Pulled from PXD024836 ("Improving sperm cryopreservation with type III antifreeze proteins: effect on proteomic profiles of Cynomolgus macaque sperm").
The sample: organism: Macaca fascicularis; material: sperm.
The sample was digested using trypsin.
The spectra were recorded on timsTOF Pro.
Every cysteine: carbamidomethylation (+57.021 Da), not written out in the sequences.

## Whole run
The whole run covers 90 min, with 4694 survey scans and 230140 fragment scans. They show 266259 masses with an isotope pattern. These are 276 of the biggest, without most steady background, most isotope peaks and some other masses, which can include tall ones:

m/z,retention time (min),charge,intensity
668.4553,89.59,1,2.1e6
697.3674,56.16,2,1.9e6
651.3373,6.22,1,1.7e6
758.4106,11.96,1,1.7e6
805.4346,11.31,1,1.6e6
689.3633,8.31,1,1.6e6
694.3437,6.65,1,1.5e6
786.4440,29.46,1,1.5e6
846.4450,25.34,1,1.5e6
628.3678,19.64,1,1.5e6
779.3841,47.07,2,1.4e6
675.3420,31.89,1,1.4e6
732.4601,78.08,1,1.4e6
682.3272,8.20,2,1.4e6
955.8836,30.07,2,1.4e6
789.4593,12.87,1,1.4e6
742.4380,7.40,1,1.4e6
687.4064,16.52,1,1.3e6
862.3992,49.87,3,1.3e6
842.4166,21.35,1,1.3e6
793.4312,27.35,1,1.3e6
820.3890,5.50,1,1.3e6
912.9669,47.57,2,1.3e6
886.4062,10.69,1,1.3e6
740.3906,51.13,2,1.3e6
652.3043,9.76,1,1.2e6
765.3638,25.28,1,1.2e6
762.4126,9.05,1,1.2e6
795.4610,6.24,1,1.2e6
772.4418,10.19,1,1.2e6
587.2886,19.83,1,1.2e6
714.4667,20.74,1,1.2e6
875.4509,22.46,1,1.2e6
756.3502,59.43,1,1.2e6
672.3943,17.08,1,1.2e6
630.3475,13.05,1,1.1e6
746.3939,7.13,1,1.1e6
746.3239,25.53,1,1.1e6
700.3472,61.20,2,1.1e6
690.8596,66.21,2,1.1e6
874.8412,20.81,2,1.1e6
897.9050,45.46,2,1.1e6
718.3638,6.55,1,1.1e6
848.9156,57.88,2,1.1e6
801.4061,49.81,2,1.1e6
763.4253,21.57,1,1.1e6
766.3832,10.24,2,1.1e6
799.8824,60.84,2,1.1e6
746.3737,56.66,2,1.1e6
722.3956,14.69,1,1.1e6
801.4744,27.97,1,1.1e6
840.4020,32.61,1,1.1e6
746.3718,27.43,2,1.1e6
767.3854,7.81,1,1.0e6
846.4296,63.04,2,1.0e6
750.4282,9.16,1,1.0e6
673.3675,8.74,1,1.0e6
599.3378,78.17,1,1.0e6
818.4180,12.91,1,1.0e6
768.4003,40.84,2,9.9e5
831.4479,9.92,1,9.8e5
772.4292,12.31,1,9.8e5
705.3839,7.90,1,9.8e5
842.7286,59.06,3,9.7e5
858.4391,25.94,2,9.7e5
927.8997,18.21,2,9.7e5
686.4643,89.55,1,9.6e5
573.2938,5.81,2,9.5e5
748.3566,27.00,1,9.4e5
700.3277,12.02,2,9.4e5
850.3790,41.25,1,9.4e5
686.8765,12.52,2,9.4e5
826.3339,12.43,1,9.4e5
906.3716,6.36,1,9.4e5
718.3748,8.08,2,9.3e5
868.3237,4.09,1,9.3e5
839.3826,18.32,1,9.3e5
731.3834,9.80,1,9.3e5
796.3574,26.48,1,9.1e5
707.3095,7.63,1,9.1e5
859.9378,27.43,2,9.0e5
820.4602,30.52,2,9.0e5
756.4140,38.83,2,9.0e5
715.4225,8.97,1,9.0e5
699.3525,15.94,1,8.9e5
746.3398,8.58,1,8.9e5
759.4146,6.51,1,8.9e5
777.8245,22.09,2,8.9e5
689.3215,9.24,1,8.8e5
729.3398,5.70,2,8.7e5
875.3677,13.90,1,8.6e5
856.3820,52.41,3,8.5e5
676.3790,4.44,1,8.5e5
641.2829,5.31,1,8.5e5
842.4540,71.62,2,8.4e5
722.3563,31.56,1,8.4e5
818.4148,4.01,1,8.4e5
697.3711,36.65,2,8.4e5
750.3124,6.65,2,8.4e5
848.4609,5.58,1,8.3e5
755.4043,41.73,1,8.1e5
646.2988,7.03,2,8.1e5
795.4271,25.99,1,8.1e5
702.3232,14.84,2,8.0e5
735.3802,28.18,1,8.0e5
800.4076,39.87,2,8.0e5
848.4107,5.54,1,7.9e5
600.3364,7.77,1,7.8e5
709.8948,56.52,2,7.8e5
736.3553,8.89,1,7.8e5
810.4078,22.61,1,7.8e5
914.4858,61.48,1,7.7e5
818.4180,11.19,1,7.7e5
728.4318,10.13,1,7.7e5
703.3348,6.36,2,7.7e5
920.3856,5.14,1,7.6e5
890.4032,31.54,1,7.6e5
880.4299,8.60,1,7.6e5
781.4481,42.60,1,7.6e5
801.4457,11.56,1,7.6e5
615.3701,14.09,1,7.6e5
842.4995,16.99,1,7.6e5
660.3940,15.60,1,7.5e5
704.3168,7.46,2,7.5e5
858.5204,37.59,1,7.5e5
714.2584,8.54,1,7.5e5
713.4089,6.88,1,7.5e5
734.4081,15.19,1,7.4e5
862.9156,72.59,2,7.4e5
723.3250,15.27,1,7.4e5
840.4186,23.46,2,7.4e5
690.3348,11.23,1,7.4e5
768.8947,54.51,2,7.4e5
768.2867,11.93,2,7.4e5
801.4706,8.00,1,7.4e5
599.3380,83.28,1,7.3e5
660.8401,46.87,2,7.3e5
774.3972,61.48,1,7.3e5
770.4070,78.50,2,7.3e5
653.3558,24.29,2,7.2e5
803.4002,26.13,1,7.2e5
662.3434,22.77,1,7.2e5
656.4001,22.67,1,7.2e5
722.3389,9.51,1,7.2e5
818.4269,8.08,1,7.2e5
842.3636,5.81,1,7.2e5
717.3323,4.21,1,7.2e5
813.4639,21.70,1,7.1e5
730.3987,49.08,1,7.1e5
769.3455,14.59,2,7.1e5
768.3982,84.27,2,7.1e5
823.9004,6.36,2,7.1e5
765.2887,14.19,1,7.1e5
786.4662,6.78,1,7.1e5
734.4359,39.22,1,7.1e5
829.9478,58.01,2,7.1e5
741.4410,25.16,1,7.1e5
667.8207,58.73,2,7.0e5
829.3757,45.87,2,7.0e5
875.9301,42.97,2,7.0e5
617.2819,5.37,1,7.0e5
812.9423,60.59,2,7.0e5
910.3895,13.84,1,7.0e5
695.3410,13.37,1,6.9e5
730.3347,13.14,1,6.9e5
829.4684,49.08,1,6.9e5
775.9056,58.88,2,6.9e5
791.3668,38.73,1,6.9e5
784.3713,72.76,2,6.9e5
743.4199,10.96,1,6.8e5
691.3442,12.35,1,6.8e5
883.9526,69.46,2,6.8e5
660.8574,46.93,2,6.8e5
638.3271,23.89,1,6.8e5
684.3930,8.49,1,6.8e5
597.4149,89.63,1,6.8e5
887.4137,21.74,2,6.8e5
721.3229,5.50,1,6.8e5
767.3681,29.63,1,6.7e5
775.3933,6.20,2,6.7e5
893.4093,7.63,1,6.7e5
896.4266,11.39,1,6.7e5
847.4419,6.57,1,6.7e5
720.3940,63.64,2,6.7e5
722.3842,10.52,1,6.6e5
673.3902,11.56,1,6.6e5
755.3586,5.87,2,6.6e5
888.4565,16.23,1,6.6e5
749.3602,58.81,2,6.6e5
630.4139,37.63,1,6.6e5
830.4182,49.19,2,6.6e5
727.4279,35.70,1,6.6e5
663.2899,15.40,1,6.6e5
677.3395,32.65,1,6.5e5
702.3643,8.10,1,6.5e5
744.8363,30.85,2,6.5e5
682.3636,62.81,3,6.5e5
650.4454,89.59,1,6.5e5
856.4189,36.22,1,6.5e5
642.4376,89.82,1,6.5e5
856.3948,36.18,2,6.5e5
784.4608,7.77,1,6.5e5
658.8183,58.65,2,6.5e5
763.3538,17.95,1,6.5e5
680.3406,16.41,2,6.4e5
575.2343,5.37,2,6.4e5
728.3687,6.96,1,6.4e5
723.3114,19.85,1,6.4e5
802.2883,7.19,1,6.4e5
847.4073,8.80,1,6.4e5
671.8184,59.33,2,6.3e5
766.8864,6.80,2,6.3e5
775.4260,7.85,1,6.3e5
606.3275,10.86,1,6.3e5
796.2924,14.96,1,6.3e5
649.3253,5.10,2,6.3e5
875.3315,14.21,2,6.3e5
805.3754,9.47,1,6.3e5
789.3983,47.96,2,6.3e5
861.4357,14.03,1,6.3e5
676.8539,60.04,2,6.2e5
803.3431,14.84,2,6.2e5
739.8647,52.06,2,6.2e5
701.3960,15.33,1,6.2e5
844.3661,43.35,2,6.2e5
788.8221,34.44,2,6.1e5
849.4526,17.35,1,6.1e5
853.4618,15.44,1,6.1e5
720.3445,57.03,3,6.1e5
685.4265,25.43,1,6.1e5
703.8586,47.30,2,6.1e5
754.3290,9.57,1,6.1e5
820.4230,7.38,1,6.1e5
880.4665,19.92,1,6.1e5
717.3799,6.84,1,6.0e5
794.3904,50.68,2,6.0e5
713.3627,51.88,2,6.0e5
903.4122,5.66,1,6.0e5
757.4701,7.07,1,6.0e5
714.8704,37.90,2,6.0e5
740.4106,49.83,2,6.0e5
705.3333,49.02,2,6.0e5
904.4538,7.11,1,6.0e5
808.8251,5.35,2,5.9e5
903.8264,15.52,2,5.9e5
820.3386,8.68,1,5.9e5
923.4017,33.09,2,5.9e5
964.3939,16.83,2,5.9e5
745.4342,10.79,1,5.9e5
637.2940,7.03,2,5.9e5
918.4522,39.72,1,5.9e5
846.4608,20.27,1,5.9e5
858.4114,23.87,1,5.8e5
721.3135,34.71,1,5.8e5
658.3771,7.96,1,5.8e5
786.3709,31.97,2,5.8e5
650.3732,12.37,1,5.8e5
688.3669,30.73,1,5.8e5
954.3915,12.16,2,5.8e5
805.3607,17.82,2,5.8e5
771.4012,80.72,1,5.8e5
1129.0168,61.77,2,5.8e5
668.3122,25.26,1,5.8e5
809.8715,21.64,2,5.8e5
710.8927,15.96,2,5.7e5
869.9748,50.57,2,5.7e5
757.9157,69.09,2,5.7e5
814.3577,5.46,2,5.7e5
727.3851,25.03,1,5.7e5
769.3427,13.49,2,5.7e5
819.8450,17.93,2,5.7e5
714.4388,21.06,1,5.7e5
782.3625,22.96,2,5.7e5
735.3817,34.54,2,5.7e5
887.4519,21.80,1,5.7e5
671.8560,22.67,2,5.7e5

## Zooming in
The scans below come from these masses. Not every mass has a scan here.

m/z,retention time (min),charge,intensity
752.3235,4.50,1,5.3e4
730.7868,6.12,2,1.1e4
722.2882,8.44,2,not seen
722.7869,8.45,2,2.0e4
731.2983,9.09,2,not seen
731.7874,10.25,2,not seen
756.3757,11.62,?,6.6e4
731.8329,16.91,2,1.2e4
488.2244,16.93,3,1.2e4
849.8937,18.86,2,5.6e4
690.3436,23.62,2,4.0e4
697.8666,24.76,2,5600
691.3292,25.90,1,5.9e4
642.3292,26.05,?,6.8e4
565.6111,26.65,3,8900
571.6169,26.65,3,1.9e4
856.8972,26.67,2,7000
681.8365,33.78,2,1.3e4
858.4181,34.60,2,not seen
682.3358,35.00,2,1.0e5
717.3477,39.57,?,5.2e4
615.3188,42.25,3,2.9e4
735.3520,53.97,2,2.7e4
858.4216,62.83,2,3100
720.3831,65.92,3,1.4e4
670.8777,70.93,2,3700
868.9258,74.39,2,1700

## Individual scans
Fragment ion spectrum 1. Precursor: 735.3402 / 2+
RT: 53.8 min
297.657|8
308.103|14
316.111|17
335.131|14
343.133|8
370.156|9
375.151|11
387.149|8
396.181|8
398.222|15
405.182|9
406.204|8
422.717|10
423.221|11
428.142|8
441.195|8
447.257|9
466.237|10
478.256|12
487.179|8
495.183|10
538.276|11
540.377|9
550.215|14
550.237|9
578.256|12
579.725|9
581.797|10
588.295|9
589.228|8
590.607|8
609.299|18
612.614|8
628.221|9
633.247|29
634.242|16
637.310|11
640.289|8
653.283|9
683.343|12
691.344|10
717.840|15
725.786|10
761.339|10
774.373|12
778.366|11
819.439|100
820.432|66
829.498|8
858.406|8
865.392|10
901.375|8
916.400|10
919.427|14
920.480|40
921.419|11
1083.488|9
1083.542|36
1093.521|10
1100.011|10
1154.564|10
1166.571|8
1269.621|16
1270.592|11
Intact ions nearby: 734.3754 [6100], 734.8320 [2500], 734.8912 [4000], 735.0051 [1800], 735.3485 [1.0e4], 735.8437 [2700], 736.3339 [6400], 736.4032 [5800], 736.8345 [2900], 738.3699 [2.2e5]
First choice: EADAYTPLWFEK
P(correct): 99%
Runners-up: none in contention
Annotated peaks: y3 = 423.221; y4 = 609.299; y6 = 819.439; y7 = 920.480; y8 = 1083.542; y9 = 1154.564; y10 = 1269.621; b3 = 316.111; b4 = 387.149; b5 = 550.215; b6-H2O = 633.247

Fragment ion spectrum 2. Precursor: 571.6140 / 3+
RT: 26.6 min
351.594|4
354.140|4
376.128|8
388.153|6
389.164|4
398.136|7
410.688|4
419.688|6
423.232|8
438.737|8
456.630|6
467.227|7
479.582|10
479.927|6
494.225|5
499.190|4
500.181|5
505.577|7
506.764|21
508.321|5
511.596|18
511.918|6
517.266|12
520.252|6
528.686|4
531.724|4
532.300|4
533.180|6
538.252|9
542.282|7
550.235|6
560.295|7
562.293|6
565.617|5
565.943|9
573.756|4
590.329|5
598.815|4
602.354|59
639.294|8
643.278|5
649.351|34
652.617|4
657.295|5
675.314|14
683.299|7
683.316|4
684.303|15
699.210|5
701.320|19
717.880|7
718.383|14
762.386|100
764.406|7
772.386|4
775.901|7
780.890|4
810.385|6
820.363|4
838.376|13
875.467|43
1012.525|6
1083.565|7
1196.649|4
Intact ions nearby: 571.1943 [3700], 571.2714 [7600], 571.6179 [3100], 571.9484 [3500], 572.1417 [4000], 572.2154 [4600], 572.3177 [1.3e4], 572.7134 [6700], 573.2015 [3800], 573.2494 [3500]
First choice: YDHTLAHICGGTLVR
P(correct): 99%
Runners-up: none in contention
Annotated peaks: y6 = 602.354; y7 = 762.386; y8 = 875.467; y9 = 1012.525; y9++ = 506.764; y10 = 1083.565; y10++ = 542.282; y11 = 1196.649; y12++ = 649.351; y13++ = 717.880; y14+++ = 517.266; b6 = 701.320; b7 = 838.376; b7++ = 419.688; b3-H2O = 398.136; b4-H2O = 499.190; b6-H2O = 683.316; b7-H2O = 820.363; b7-H2O++ = 410.688; b8-H2O++ = 467.227; a3 = 388.153; a7 = 810.385; prec-H2O+++ = 565.617; prec-NH3+++ = 565.943; int. DHT = 354.140; int. CGGT = 376.128; int. HTLA = 423.232

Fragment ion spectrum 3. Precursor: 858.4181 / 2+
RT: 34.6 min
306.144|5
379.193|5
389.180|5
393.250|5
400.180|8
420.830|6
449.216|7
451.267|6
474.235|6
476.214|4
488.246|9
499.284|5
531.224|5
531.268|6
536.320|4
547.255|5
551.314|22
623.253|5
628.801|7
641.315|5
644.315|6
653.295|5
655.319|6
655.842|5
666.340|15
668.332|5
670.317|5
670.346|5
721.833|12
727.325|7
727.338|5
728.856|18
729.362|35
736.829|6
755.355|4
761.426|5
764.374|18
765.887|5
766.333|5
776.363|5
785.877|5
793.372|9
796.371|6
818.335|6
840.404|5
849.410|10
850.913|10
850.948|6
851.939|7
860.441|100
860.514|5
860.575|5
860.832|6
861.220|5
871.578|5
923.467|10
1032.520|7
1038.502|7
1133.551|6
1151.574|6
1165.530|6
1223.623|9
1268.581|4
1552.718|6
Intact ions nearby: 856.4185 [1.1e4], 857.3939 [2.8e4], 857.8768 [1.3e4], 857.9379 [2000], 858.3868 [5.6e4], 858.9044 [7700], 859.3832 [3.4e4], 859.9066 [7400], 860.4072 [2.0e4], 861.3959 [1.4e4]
First choice: STAFSALDKEDTGFVK
P(correct): 99%
Runners-up: none in contention
Annotated peaks: y3 = 393.250; y5 = 551.314; y6 = 666.340; y8 = 923.467; y9 = 1038.502; y10 = 1151.574; y12++ = 655.319; y13++ = 728.856; y14++ = 764.374; b8 = 793.372; b11 = 1165.530; b4-H2O = 389.180; b5-H2O = 476.214; b6-H2O = 547.255; b13-H2O++ = 653.295; b14-NH3++ = 727.325; b15-NH3 = 1552.718; b15-H2O++ = 776.363; prec-H2O++ = 849.410; int. AFS = 306.144

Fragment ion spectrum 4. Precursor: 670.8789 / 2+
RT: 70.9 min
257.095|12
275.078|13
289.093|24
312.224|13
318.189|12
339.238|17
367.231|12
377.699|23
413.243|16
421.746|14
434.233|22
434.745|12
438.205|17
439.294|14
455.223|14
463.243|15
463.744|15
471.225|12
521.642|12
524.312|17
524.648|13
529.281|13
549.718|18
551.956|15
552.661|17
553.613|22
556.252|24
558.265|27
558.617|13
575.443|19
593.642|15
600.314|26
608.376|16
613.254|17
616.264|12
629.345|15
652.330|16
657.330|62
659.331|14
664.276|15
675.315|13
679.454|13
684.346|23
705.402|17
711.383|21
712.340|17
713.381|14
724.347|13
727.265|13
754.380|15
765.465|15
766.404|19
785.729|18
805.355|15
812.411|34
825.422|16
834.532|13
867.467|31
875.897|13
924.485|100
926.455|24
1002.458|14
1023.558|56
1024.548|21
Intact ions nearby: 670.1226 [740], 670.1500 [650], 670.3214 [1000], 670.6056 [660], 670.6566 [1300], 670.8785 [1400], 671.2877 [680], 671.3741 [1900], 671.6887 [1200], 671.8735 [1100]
First choice: VLVCGAGPIGVVSL
P(correct): 99%
Runners-up: none in contention
Annotated peaks: b3 = 312.224; b5 = 529.281; b6 = 600.314; b7 = 657.330; b8 = 754.380; b9 = 867.467; b10 = 924.485; b11 = 1023.558; int. CGA = 289.093; int. PIGV = 367.231

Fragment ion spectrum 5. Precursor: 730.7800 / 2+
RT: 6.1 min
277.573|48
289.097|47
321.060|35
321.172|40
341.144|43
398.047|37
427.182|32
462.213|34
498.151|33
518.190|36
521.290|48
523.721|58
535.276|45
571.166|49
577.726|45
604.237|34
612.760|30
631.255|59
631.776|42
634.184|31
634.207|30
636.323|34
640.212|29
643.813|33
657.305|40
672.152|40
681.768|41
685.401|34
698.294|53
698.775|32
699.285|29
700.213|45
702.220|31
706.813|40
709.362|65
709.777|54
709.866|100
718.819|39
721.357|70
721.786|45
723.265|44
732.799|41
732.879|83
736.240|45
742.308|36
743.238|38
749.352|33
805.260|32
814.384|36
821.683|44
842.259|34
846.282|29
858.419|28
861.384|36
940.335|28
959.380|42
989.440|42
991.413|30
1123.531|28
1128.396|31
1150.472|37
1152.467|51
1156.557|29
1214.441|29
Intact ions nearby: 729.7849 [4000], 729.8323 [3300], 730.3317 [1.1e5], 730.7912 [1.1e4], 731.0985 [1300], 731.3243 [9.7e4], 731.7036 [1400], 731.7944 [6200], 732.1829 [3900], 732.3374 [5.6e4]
First choice: YM(ox)CEN(-nh3)QDSISSK
P(correct): 25%
Runners-up: YM(ox)CENQ(-nh3)DSISSK - 15%
Localization is not certain.
Annotated peaks under the best match: y3 = 321.172; y5 = 521.290; y6 = 636.323; y8 = 861.384; y10 = 1150.472; prec-H2O++ = 721.786

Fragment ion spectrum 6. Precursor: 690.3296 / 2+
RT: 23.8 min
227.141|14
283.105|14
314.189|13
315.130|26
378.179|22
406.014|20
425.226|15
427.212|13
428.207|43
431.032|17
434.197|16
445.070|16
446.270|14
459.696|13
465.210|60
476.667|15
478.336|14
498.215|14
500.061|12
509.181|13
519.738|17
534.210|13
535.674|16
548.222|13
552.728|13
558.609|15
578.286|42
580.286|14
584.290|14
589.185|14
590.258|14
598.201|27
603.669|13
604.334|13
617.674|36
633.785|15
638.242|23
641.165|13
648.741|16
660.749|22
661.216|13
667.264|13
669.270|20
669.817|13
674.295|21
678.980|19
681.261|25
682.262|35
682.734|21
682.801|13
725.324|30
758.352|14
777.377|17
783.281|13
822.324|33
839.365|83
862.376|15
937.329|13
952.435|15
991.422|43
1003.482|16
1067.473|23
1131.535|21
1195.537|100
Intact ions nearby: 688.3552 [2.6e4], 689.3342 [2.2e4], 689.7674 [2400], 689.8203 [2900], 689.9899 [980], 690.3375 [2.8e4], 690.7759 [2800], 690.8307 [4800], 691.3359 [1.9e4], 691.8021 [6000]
First choice: IAGADINM(ox)LSACK
P(correct): 99%
Runners-up: none in contention
Annotated peaks: y3 = 378.179; y4 = 465.210; y5 = 578.286; y6 = 725.324; y7 = 839.365; y8 = 952.435; y9 = 1067.473; y11 = 1195.537; y12++ = 633.785; b5 = 428.207; y7-NH3 = 822.324; y9-CH4SO = 1003.482; y11-CH4SO = 1131.535

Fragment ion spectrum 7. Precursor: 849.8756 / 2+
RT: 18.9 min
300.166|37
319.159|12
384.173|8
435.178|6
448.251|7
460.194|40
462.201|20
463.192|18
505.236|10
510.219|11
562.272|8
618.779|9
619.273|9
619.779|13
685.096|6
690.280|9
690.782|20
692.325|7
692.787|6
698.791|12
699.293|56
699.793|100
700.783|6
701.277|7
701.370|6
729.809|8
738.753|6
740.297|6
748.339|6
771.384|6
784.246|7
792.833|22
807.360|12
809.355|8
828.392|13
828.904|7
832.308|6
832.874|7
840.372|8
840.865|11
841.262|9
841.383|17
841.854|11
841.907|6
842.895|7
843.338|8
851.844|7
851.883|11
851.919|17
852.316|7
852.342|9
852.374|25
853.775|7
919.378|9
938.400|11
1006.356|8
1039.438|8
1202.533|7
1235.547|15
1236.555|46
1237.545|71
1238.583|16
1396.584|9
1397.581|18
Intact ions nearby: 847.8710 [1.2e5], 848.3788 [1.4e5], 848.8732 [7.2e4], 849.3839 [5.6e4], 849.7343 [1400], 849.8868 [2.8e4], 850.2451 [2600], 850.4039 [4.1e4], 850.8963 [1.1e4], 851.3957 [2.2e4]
First choice: no confident match

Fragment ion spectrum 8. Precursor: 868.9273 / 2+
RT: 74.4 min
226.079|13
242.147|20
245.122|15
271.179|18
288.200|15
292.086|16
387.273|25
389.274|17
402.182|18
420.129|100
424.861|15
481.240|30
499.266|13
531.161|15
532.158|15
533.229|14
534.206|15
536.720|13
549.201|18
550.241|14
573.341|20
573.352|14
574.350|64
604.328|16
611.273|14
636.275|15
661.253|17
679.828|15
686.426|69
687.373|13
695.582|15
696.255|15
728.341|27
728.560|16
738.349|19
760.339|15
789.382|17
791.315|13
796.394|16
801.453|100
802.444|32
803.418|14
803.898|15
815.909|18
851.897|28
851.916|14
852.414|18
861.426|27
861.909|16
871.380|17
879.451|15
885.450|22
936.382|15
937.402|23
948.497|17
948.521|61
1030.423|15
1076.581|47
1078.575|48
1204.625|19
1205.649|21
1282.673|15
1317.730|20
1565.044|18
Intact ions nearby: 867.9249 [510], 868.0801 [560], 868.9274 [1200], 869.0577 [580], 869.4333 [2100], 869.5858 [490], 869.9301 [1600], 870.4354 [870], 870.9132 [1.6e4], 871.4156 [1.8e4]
First choice: MCQLQQFDLWVLR
P(correct): 99%
Runners-up: none in contention
Annotated peaks: y2 = 288.200; y3 = 387.273; y4 = 573.352; y5 = 686.426; y6 = 801.453; y7 = 948.521; y8 = 1076.581; y9 = 1204.625; y10 = 1317.730; y12++ = 803.418; b3 = 420.129; b4 = 533.229; b7 = 936.382; y2-NH3 = 271.179

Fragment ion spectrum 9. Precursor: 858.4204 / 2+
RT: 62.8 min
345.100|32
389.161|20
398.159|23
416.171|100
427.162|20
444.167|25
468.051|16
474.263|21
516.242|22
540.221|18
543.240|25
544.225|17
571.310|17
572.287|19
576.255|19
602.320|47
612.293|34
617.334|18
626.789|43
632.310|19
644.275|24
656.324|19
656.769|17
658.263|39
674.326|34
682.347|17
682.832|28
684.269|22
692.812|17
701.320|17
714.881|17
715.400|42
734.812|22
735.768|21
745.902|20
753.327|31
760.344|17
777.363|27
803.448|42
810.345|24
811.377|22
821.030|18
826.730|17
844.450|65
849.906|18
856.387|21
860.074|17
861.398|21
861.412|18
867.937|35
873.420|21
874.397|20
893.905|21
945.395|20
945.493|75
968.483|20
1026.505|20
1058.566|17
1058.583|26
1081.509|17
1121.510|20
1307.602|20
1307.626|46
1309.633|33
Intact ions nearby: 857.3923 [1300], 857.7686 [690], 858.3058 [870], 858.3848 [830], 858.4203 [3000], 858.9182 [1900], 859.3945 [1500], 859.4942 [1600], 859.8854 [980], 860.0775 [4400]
First choice: N(deam)GDGVVDITELQEGLR
P(correct): 98%
Runners-up: none in contention
Annotated peaks: y4 = 474.263; y5 = 602.320; y6 = 715.400; y7 = 844.450; y8 = 945.493; y9 = 1058.583; y13++ = 714.881; b4 = 345.100; b5 = 444.167; b6 = 543.240; b7 = 658.263; b8-H2O = 753.327; a5 = 416.171; prec-NH3++ = 849.906

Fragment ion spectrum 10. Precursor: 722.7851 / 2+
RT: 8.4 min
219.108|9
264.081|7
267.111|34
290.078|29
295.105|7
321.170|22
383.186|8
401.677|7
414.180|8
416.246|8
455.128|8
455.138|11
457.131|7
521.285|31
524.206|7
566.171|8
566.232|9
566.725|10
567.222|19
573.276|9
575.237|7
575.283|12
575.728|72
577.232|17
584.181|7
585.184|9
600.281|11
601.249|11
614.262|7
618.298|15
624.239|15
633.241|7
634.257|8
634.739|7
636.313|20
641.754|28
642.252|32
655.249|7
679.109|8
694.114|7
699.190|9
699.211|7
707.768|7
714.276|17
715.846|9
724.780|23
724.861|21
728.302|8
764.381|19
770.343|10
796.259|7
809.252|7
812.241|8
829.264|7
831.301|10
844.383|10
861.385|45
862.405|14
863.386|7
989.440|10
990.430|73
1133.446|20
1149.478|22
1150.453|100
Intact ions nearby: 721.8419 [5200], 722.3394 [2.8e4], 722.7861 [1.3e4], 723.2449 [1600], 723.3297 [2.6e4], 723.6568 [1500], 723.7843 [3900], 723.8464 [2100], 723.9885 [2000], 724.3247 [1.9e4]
First choice: YMCEN(-nh3)QDSISSK
P(correct): 35%
Runners-up: none in contention
Annotated peaks: y3 = 321.170; y5 = 521.285; y6 = 636.313; y7 = 764.381; y8 = 861.385; y9 = 990.430; y10 = 1150.453; y10++ = 575.728; b2 = 295.105; b3 = 455.138; b4 = 584.181; b6 = 809.252; y4-H2O = 416.246; y6-H2O = 618.298; y10-NH3 = 1133.446; y10-H2O++ = 566.725; y10-NH3++ = 567.222; b4-H2O = 566.171; a2 = 267.111; prec-NH3++ = 714.276; int. CE = 290.078

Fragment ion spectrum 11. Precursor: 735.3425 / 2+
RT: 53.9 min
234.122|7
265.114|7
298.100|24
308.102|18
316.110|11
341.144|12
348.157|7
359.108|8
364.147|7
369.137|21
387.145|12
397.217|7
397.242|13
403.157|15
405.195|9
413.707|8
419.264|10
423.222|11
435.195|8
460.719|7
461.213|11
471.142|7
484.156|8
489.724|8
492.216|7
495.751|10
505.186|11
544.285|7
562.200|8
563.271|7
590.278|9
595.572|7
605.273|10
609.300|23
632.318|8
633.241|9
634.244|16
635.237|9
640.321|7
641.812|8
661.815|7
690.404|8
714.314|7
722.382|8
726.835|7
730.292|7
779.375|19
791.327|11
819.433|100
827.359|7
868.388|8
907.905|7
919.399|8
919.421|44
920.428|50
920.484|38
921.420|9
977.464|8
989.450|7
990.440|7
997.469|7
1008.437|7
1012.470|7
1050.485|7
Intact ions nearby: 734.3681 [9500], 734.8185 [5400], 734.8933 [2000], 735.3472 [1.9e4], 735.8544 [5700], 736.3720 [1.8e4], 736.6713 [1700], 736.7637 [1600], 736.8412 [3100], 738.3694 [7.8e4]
The same precursor as scan 1 and at about the same time. The peaks in common include scan 1's b3, b4, y3, y4, y6 and y7.
First choice: EADAYTPLWFEK
P(correct): 99%
Runners-up: none in contention
Annotated peaks: y3 = 423.222; y4 = 609.300; y5 = 722.382; y6 = 819.433; y7 = 920.484; b3 = 316.110; b4 = 387.145; y11-H2O++ = 661.815; b3-H2O = 298.100; b4-H2O = 369.137; b6-H2O = 633.241; b7-H2O = 730.292; prec-NH3++ = 726.835; int. PLWF = 544.285

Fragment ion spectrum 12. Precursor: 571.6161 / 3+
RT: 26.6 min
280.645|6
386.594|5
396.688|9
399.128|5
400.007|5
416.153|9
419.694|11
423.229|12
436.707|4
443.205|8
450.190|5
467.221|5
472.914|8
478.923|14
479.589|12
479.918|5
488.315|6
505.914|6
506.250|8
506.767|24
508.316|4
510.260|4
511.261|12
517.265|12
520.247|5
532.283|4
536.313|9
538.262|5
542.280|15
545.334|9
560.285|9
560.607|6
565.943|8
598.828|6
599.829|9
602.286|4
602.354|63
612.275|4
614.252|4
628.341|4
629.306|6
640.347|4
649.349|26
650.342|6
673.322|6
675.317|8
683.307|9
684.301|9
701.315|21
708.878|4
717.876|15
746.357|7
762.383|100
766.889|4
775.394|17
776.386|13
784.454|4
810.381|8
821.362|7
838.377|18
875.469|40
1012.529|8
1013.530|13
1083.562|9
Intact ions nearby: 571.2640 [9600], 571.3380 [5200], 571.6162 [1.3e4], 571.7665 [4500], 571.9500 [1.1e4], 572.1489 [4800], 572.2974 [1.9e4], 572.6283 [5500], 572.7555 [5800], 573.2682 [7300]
Same precursor as scan 2 and at about the same time. Shared peaks include that scan's y8, y9, y9++, y10, y10++, y12++, y13++ and y14+++.
First choice: YDHTLAHICGGTLVR
P(correct): 99%
Runners-up: none in contention
Annotated peaks: y4 = 488.315; y5 = 545.334; y6 = 602.354; y7 = 762.383; y8 = 875.469; y9 = 1012.529; y9++ = 506.767; y10 = 1083.562; y10++ = 542.280; y11++ = 598.828; y12++ = 649.349; y13++ = 717.876; y13+++ = 478.923; y14++ = 775.394; y14+++ = 517.265; b3 = 416.153; b6 = 701.315; b7 = 838.377; b7++ = 419.694; y12-H2O++ = 640.347; y13-H2O++ = 708.878; y14-NH3++ = 766.889; b5-H2O = 612.275; b6-H2O = 683.307; b8-H2O++ = 467.221; a6 = 673.322; a7 = 810.381; prec-NH3+++ = 565.943; int. HTLA = 423.229

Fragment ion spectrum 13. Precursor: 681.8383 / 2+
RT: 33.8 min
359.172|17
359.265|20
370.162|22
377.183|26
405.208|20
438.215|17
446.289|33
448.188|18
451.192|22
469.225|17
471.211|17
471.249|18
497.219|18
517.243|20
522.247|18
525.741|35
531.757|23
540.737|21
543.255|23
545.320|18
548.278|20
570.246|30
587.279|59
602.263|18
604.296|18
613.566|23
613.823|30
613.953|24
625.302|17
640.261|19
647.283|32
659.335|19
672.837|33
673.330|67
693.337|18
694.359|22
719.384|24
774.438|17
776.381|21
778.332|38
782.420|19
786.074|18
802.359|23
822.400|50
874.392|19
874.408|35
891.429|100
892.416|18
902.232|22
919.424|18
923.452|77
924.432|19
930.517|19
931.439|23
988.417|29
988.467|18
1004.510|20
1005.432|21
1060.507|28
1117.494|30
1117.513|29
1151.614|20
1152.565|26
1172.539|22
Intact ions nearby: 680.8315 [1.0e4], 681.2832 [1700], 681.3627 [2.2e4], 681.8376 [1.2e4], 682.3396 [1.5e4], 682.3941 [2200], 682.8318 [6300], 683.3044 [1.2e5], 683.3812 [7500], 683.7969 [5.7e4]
First choice: QT(-h2o)FIDNTDSIVK
P(correct): 85%
Runners-up: none in contention
Annotated peaks: y3 = 359.265; y4 = 446.289; y8 = 891.429; y9 = 1004.510; y10 = 1151.614; b3 = 359.172; b5 = 587.279; b7 = 802.359; b10 = 1117.513; y8-NH3 = 874.408; b5-NH3 = 570.246; prec-H2O++ = 672.837; prec-NH3++ = 673.330

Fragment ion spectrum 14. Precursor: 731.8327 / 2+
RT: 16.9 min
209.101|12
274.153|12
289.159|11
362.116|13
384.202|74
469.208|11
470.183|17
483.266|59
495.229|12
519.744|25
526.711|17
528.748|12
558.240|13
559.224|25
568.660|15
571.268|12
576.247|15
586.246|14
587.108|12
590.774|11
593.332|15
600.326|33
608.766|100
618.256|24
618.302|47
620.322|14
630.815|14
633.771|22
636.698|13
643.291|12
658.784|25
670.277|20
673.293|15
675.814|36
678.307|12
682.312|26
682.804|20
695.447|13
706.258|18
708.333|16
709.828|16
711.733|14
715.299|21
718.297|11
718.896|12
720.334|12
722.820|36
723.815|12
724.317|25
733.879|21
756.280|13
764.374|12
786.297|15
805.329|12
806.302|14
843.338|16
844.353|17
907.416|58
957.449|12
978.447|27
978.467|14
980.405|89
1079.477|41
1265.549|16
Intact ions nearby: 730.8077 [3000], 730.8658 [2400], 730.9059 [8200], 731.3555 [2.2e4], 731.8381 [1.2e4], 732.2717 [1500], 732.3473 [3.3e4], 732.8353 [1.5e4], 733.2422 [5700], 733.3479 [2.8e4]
First choice: VFHVHSDFSMEK
P(correct): 99%
Runners-up: none in contention
Annotated peaks: y7 = 843.338; y8 = 980.405; y9 = 1079.477; y10++ = 608.766; y11++ = 682.312; b3 = 384.202; b4 = 483.266; b5 = 620.322; b9++ = 528.748; b11++ = 658.784; y11-H2O++ = 673.293; b9-H2O++ = 519.744; prec-H2O++ = 722.820

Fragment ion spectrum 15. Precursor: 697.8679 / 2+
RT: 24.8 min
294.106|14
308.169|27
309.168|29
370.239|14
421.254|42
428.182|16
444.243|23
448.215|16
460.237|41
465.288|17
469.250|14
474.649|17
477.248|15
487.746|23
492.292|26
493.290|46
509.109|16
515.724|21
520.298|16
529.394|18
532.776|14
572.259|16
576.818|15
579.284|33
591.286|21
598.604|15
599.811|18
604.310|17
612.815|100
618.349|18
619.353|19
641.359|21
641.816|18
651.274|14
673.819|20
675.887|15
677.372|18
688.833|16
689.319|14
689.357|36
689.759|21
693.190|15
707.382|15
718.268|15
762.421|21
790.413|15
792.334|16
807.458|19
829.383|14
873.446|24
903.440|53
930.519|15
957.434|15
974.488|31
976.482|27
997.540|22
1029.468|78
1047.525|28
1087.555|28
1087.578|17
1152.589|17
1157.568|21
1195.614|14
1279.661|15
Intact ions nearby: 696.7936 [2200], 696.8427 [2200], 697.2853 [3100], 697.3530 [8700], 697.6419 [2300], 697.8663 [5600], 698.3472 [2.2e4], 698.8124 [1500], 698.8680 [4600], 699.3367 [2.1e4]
First choice: LGHLANTVQENAK
P(correct): 60%
Runners-up: none in contention
Annotated peaks: y8 = 903.440; y9 = 974.488; y9++ = 487.746; y10 = 1087.578; y11++ = 612.815; b3 = 308.169; b4 = 421.254; b5 = 492.292; b7 = 707.382; y5-NH3 = 572.259; y11-NH3++ = 604.310; prec-NH3++ = 689.357

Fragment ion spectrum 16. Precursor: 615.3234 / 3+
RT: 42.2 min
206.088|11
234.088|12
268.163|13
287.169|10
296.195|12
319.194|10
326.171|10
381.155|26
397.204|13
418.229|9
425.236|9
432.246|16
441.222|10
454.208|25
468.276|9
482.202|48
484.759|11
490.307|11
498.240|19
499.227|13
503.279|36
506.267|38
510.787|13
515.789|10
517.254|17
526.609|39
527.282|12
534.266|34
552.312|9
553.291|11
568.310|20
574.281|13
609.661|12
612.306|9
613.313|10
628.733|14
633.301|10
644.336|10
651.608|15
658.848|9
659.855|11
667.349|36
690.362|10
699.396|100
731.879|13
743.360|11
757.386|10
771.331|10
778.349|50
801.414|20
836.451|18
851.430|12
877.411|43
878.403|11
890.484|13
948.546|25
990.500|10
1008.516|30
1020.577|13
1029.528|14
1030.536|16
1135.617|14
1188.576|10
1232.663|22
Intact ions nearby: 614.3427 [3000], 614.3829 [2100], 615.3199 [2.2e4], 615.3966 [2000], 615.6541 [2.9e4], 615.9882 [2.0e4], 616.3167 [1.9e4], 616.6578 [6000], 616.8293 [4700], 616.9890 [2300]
First choice: none found

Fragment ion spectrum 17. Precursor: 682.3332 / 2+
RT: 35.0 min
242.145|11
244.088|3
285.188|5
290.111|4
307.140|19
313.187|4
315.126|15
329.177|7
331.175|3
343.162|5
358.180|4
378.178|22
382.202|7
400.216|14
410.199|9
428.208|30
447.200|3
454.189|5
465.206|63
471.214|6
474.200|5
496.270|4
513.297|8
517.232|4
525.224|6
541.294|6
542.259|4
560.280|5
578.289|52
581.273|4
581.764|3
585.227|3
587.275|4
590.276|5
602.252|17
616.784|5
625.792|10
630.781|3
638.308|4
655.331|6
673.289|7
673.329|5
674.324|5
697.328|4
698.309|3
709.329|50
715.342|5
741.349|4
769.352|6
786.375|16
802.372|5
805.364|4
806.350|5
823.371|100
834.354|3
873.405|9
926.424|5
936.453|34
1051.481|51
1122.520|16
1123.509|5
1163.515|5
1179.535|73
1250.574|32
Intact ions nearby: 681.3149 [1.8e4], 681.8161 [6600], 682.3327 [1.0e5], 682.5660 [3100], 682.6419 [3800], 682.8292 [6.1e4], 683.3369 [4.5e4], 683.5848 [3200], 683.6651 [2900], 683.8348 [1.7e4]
Relative to scan 6, this peptide measures about 15.99 Da lighter. The peaks in common include that scan's b5, y3, y4 and y5. Shifted by that mass: that scan's y6 to 709.329, y7 to 823.371, y8 to 936.453, y9 to 1051.481, y11 to 1179.535.
First choice: IAGADINMLSACK
P(correct): 99%
Runners-up: none in contention
Annotated peaks: y2 = 307.140; y3 = 378.178; y4 = 465.206; y5 = 578.289; y6 = 709.329; y7 = 823.371; y8 = 936.453; y9 = 1051.481; y10 = 1122.520; y11 = 1179.535; y11++ = 590.276; y12 = 1250.574; y12++ = 625.792; b3 = 242.145; b4 = 313.187; b5 = 428.208; b6 = 541.294; b7 = 655.331; b8 = 786.375; y2-NH3 = 290.111; y4-H2O = 447.200; y5-H2O = 560.280; y7-H2O = 805.364; y7-NH3 = 806.350; y9-H2O++ = 517.232; y11-H2O++ = 581.273; y11-NH3++ = 581.764; y12-H2O++ = 616.784; b5-H2O = 410.199; b7-NH3 = 638.308; b8-NH3 = 769.352; a4 = 285.188; a5 = 400.216; a6 = 513.297; prec-H2O++ = 673.329; int. GAD = 244.088; int. AGAD = 315.126; int. DINM = 474.200

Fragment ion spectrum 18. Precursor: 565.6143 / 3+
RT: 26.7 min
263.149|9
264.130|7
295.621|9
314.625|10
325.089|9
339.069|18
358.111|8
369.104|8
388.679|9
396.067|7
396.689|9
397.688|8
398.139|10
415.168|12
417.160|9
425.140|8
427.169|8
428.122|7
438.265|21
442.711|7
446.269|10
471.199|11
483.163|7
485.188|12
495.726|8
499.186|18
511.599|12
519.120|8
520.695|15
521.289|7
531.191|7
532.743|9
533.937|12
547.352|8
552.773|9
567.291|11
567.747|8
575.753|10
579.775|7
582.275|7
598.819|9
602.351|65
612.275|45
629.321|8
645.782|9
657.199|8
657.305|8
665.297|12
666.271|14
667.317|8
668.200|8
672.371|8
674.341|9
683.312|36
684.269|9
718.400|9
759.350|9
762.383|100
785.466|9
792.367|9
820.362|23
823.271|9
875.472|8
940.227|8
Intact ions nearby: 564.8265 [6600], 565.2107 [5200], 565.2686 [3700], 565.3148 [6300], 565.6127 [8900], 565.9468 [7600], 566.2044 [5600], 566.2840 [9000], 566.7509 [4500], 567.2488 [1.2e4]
Compared with scan 2, this peptide measures about 18.00 Da lighter. Shared peaks include scan 2's y6, y7 and y8. Shifted by that mass: that scan's b6 to 683.312, b7 to 820.362.
First choice: YD(-h2o)HTLAHICGGTLVR
P(correct): 55%
Runners-up: YDHT(-h2o)LAHICGGTLVR - 30%
Localization is not certain.
Annotated peaks under the best match: y6 = 602.351; y7 = 762.383; y8 = 875.472; y11++ = 598.819; b3 = 398.139; b4 = 499.186; b5 = 612.275; b6 = 683.312; b7 = 820.362; b10++ = 575.753; b6-H2O = 665.297; b12-H2O++ = 645.782; a7 = 792.367

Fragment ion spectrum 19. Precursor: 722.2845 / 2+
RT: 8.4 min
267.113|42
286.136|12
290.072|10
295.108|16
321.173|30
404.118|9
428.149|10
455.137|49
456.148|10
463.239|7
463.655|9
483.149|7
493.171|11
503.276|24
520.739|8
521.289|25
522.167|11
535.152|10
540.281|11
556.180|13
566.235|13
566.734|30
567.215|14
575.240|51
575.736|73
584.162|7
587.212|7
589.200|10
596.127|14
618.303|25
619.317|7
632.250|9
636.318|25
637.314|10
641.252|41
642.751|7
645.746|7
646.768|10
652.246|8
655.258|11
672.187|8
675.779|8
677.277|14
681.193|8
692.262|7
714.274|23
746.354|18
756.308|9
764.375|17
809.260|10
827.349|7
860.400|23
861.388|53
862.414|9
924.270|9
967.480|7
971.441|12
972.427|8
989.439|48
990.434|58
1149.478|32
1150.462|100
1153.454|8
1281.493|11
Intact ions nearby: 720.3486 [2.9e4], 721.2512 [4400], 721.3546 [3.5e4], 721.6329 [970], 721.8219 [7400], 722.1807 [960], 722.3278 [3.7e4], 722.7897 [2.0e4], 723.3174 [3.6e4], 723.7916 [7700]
First choice: no peptide assigned

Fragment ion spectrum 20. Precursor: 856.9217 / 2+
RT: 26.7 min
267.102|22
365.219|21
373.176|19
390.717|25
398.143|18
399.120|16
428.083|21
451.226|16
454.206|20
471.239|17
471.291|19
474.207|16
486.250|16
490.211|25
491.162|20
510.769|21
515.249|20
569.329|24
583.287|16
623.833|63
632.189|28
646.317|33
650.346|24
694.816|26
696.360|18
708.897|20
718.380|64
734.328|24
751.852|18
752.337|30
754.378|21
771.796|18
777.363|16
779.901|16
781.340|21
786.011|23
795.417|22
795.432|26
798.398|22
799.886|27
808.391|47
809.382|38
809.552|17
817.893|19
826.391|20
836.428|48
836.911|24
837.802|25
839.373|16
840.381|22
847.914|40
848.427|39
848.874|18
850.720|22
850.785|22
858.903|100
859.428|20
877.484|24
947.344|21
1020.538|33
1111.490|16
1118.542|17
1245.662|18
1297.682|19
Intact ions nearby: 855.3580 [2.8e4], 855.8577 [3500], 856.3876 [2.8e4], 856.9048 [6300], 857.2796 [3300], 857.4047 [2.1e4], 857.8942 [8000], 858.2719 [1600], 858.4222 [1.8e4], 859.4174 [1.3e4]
First choice: YDHTLAHICGGTLVR
P(correct): 60%
Runners-up: none in contention
Annotated peaks: y12 = 1297.682; b9 = 1111.490; y4-NH3 = 471.291; b3-H2O = 398.143; prec-H2O++ = 847.914; prec-NH3++ = 848.427

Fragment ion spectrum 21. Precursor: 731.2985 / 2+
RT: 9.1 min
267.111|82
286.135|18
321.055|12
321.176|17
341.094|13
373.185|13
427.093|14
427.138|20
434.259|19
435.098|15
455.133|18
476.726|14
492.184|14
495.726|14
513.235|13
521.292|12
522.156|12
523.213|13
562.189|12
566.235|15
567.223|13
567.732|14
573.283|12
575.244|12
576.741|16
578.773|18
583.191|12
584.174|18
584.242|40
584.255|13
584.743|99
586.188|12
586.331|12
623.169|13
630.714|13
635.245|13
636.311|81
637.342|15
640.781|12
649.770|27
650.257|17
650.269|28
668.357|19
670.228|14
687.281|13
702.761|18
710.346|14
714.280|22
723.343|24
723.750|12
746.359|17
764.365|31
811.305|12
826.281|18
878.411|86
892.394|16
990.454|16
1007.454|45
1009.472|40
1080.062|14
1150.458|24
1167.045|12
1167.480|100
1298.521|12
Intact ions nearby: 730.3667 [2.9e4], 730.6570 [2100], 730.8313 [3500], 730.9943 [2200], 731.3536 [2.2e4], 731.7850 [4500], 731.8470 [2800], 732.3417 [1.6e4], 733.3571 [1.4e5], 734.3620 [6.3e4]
First choice: YMCENQDSISSK
P(correct): 99%
Runners-up: none in contention
Annotated peaks: y3 = 321.176; y4 = 434.259; y5 = 521.292; y6 = 636.311; y7 = 764.365; y8 = 878.411; y9 = 1007.454; y10 = 1167.480; y10++ = 584.255; y11 = 1298.521; y11++ = 649.770; b3 = 455.133; b4 = 584.174; b6 = 826.281; y7-H2O = 746.359; y9-NH3 = 990.454; y9-NH3++ = 495.726; y10-NH3 = 1150.458; y10-H2O++ = 575.244; a2 = 267.111; a3 = 427.138; y11++ isotope = 650.269

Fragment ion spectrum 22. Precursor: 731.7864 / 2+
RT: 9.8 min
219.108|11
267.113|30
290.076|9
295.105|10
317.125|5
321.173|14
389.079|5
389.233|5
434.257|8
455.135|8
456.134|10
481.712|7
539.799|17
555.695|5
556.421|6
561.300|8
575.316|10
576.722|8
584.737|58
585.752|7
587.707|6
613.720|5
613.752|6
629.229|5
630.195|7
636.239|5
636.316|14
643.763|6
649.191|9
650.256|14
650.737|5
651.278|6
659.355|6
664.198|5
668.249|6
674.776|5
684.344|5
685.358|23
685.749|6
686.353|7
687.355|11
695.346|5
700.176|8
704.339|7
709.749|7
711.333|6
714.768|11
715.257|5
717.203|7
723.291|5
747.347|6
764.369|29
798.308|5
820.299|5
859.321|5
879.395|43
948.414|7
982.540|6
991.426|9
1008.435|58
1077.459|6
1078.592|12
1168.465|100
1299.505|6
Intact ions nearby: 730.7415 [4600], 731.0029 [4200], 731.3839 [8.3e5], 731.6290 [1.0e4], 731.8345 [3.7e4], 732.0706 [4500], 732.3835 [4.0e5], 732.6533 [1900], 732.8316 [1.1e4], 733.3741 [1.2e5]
Compared with scan 21, the neutral mass is about 0.98 Da heavier. The peaks in common include that scan's b3, y3, y4, y6 and y7. Moved by the same mass, divided by the ion's charge: scan 21's y8 to 879.395, y9 to 1008.435, y10 to 1168.465, y10++ to 584.737, y11 to 1299.505.
First choice: YMCEN(deam)QDSISSK
P(correct): 98%
Runners-up: none in contention
Annotated peaks: y3 = 321.173; y4 = 434.257; y6 = 636.316; y7 = 764.369; y8 = 879.395; y9 = 1008.435; y10 = 1168.465; y10++ = 584.737; y11 = 1299.505; y11++ = 650.256; b2 = 295.105; b3 = 455.135; y7-NH3 = 747.347; a2 = 267.113; int. CE = 290.076

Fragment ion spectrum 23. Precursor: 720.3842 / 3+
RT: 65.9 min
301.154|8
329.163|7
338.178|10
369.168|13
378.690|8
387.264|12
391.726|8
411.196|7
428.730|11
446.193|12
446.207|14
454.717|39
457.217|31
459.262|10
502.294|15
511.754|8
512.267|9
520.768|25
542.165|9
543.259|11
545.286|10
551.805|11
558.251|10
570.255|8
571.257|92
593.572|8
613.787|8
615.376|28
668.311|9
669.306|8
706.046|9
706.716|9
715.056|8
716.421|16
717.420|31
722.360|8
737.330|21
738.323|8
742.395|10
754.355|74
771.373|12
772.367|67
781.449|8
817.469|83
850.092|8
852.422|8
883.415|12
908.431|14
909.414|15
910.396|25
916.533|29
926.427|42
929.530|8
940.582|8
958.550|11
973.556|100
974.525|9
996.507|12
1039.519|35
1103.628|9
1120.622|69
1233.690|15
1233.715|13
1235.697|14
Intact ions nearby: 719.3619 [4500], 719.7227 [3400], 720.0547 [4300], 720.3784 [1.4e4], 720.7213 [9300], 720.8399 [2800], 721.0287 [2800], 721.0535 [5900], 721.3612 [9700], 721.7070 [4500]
First choice: HGVYNPSK(carb)IFGVTTLDIVR
P(correct): 90%
Runners-up: none in contention
Annotated peaks: y3 = 387.264; y4 = 502.294; y5 = 615.376; y6 = 716.421; y7 = 817.469; y8 = 916.533; y9 = 973.556; y10 = 1120.622; y11 = 1233.715; b4 = 457.217; b5 = 571.257; b6 = 668.311; b9 = 1039.519; b13++ = 722.360; y10-H2O++ = 551.805; y17-NH3++ = 974.525; b7-H2O = 737.330; b7-H2O++ = 369.168; b8-H2O = 908.431; b8-NH3 = 909.414; b8-H2O++ = 454.717; b9-NH3++ = 511.754; b11-NH3++ = 613.787; a5 = 543.259

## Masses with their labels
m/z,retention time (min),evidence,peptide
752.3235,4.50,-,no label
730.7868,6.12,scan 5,YM(ox)CEN(-nh3)QDSISSK (only a guess)
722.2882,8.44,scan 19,no label
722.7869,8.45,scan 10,YMCEN(-nh3)QDSISSK (only a guess)
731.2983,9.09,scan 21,YMCENQDSISSK
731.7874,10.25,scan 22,YMCEN(deam)QDSISSK
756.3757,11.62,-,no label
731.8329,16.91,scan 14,VFHVHSDFSMEK
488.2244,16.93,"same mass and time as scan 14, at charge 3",VFHVHSDFSMEK
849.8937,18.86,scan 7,no label
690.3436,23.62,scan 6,IAGADINM(ox)LSACK
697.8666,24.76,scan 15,LGHLANTVQENAK (uncertain)
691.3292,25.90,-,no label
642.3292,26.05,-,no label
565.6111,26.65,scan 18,YD(-h2o)HTLAHICGGTLVR (site uncertain)
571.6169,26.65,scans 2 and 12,YDHTLAHICGGTLVR
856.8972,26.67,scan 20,YDHTLAHICGGTLVR (uncertain)
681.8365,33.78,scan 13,QT(-h2o)FIDNTDSIVK
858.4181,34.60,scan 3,STAFSALDKEDTGFVK
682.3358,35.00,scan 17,IAGADINMLSACK
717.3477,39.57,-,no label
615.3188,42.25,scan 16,no label
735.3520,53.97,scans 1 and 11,EADAYTPLWFEK
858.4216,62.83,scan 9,N(deam)GDGVVDITELQEGLR
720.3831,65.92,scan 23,HGVYNPSK(carb)IFGVTTLDIVR
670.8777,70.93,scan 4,VLVCGAGPIGVVSL
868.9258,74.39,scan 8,MCQLQQFDLWVLR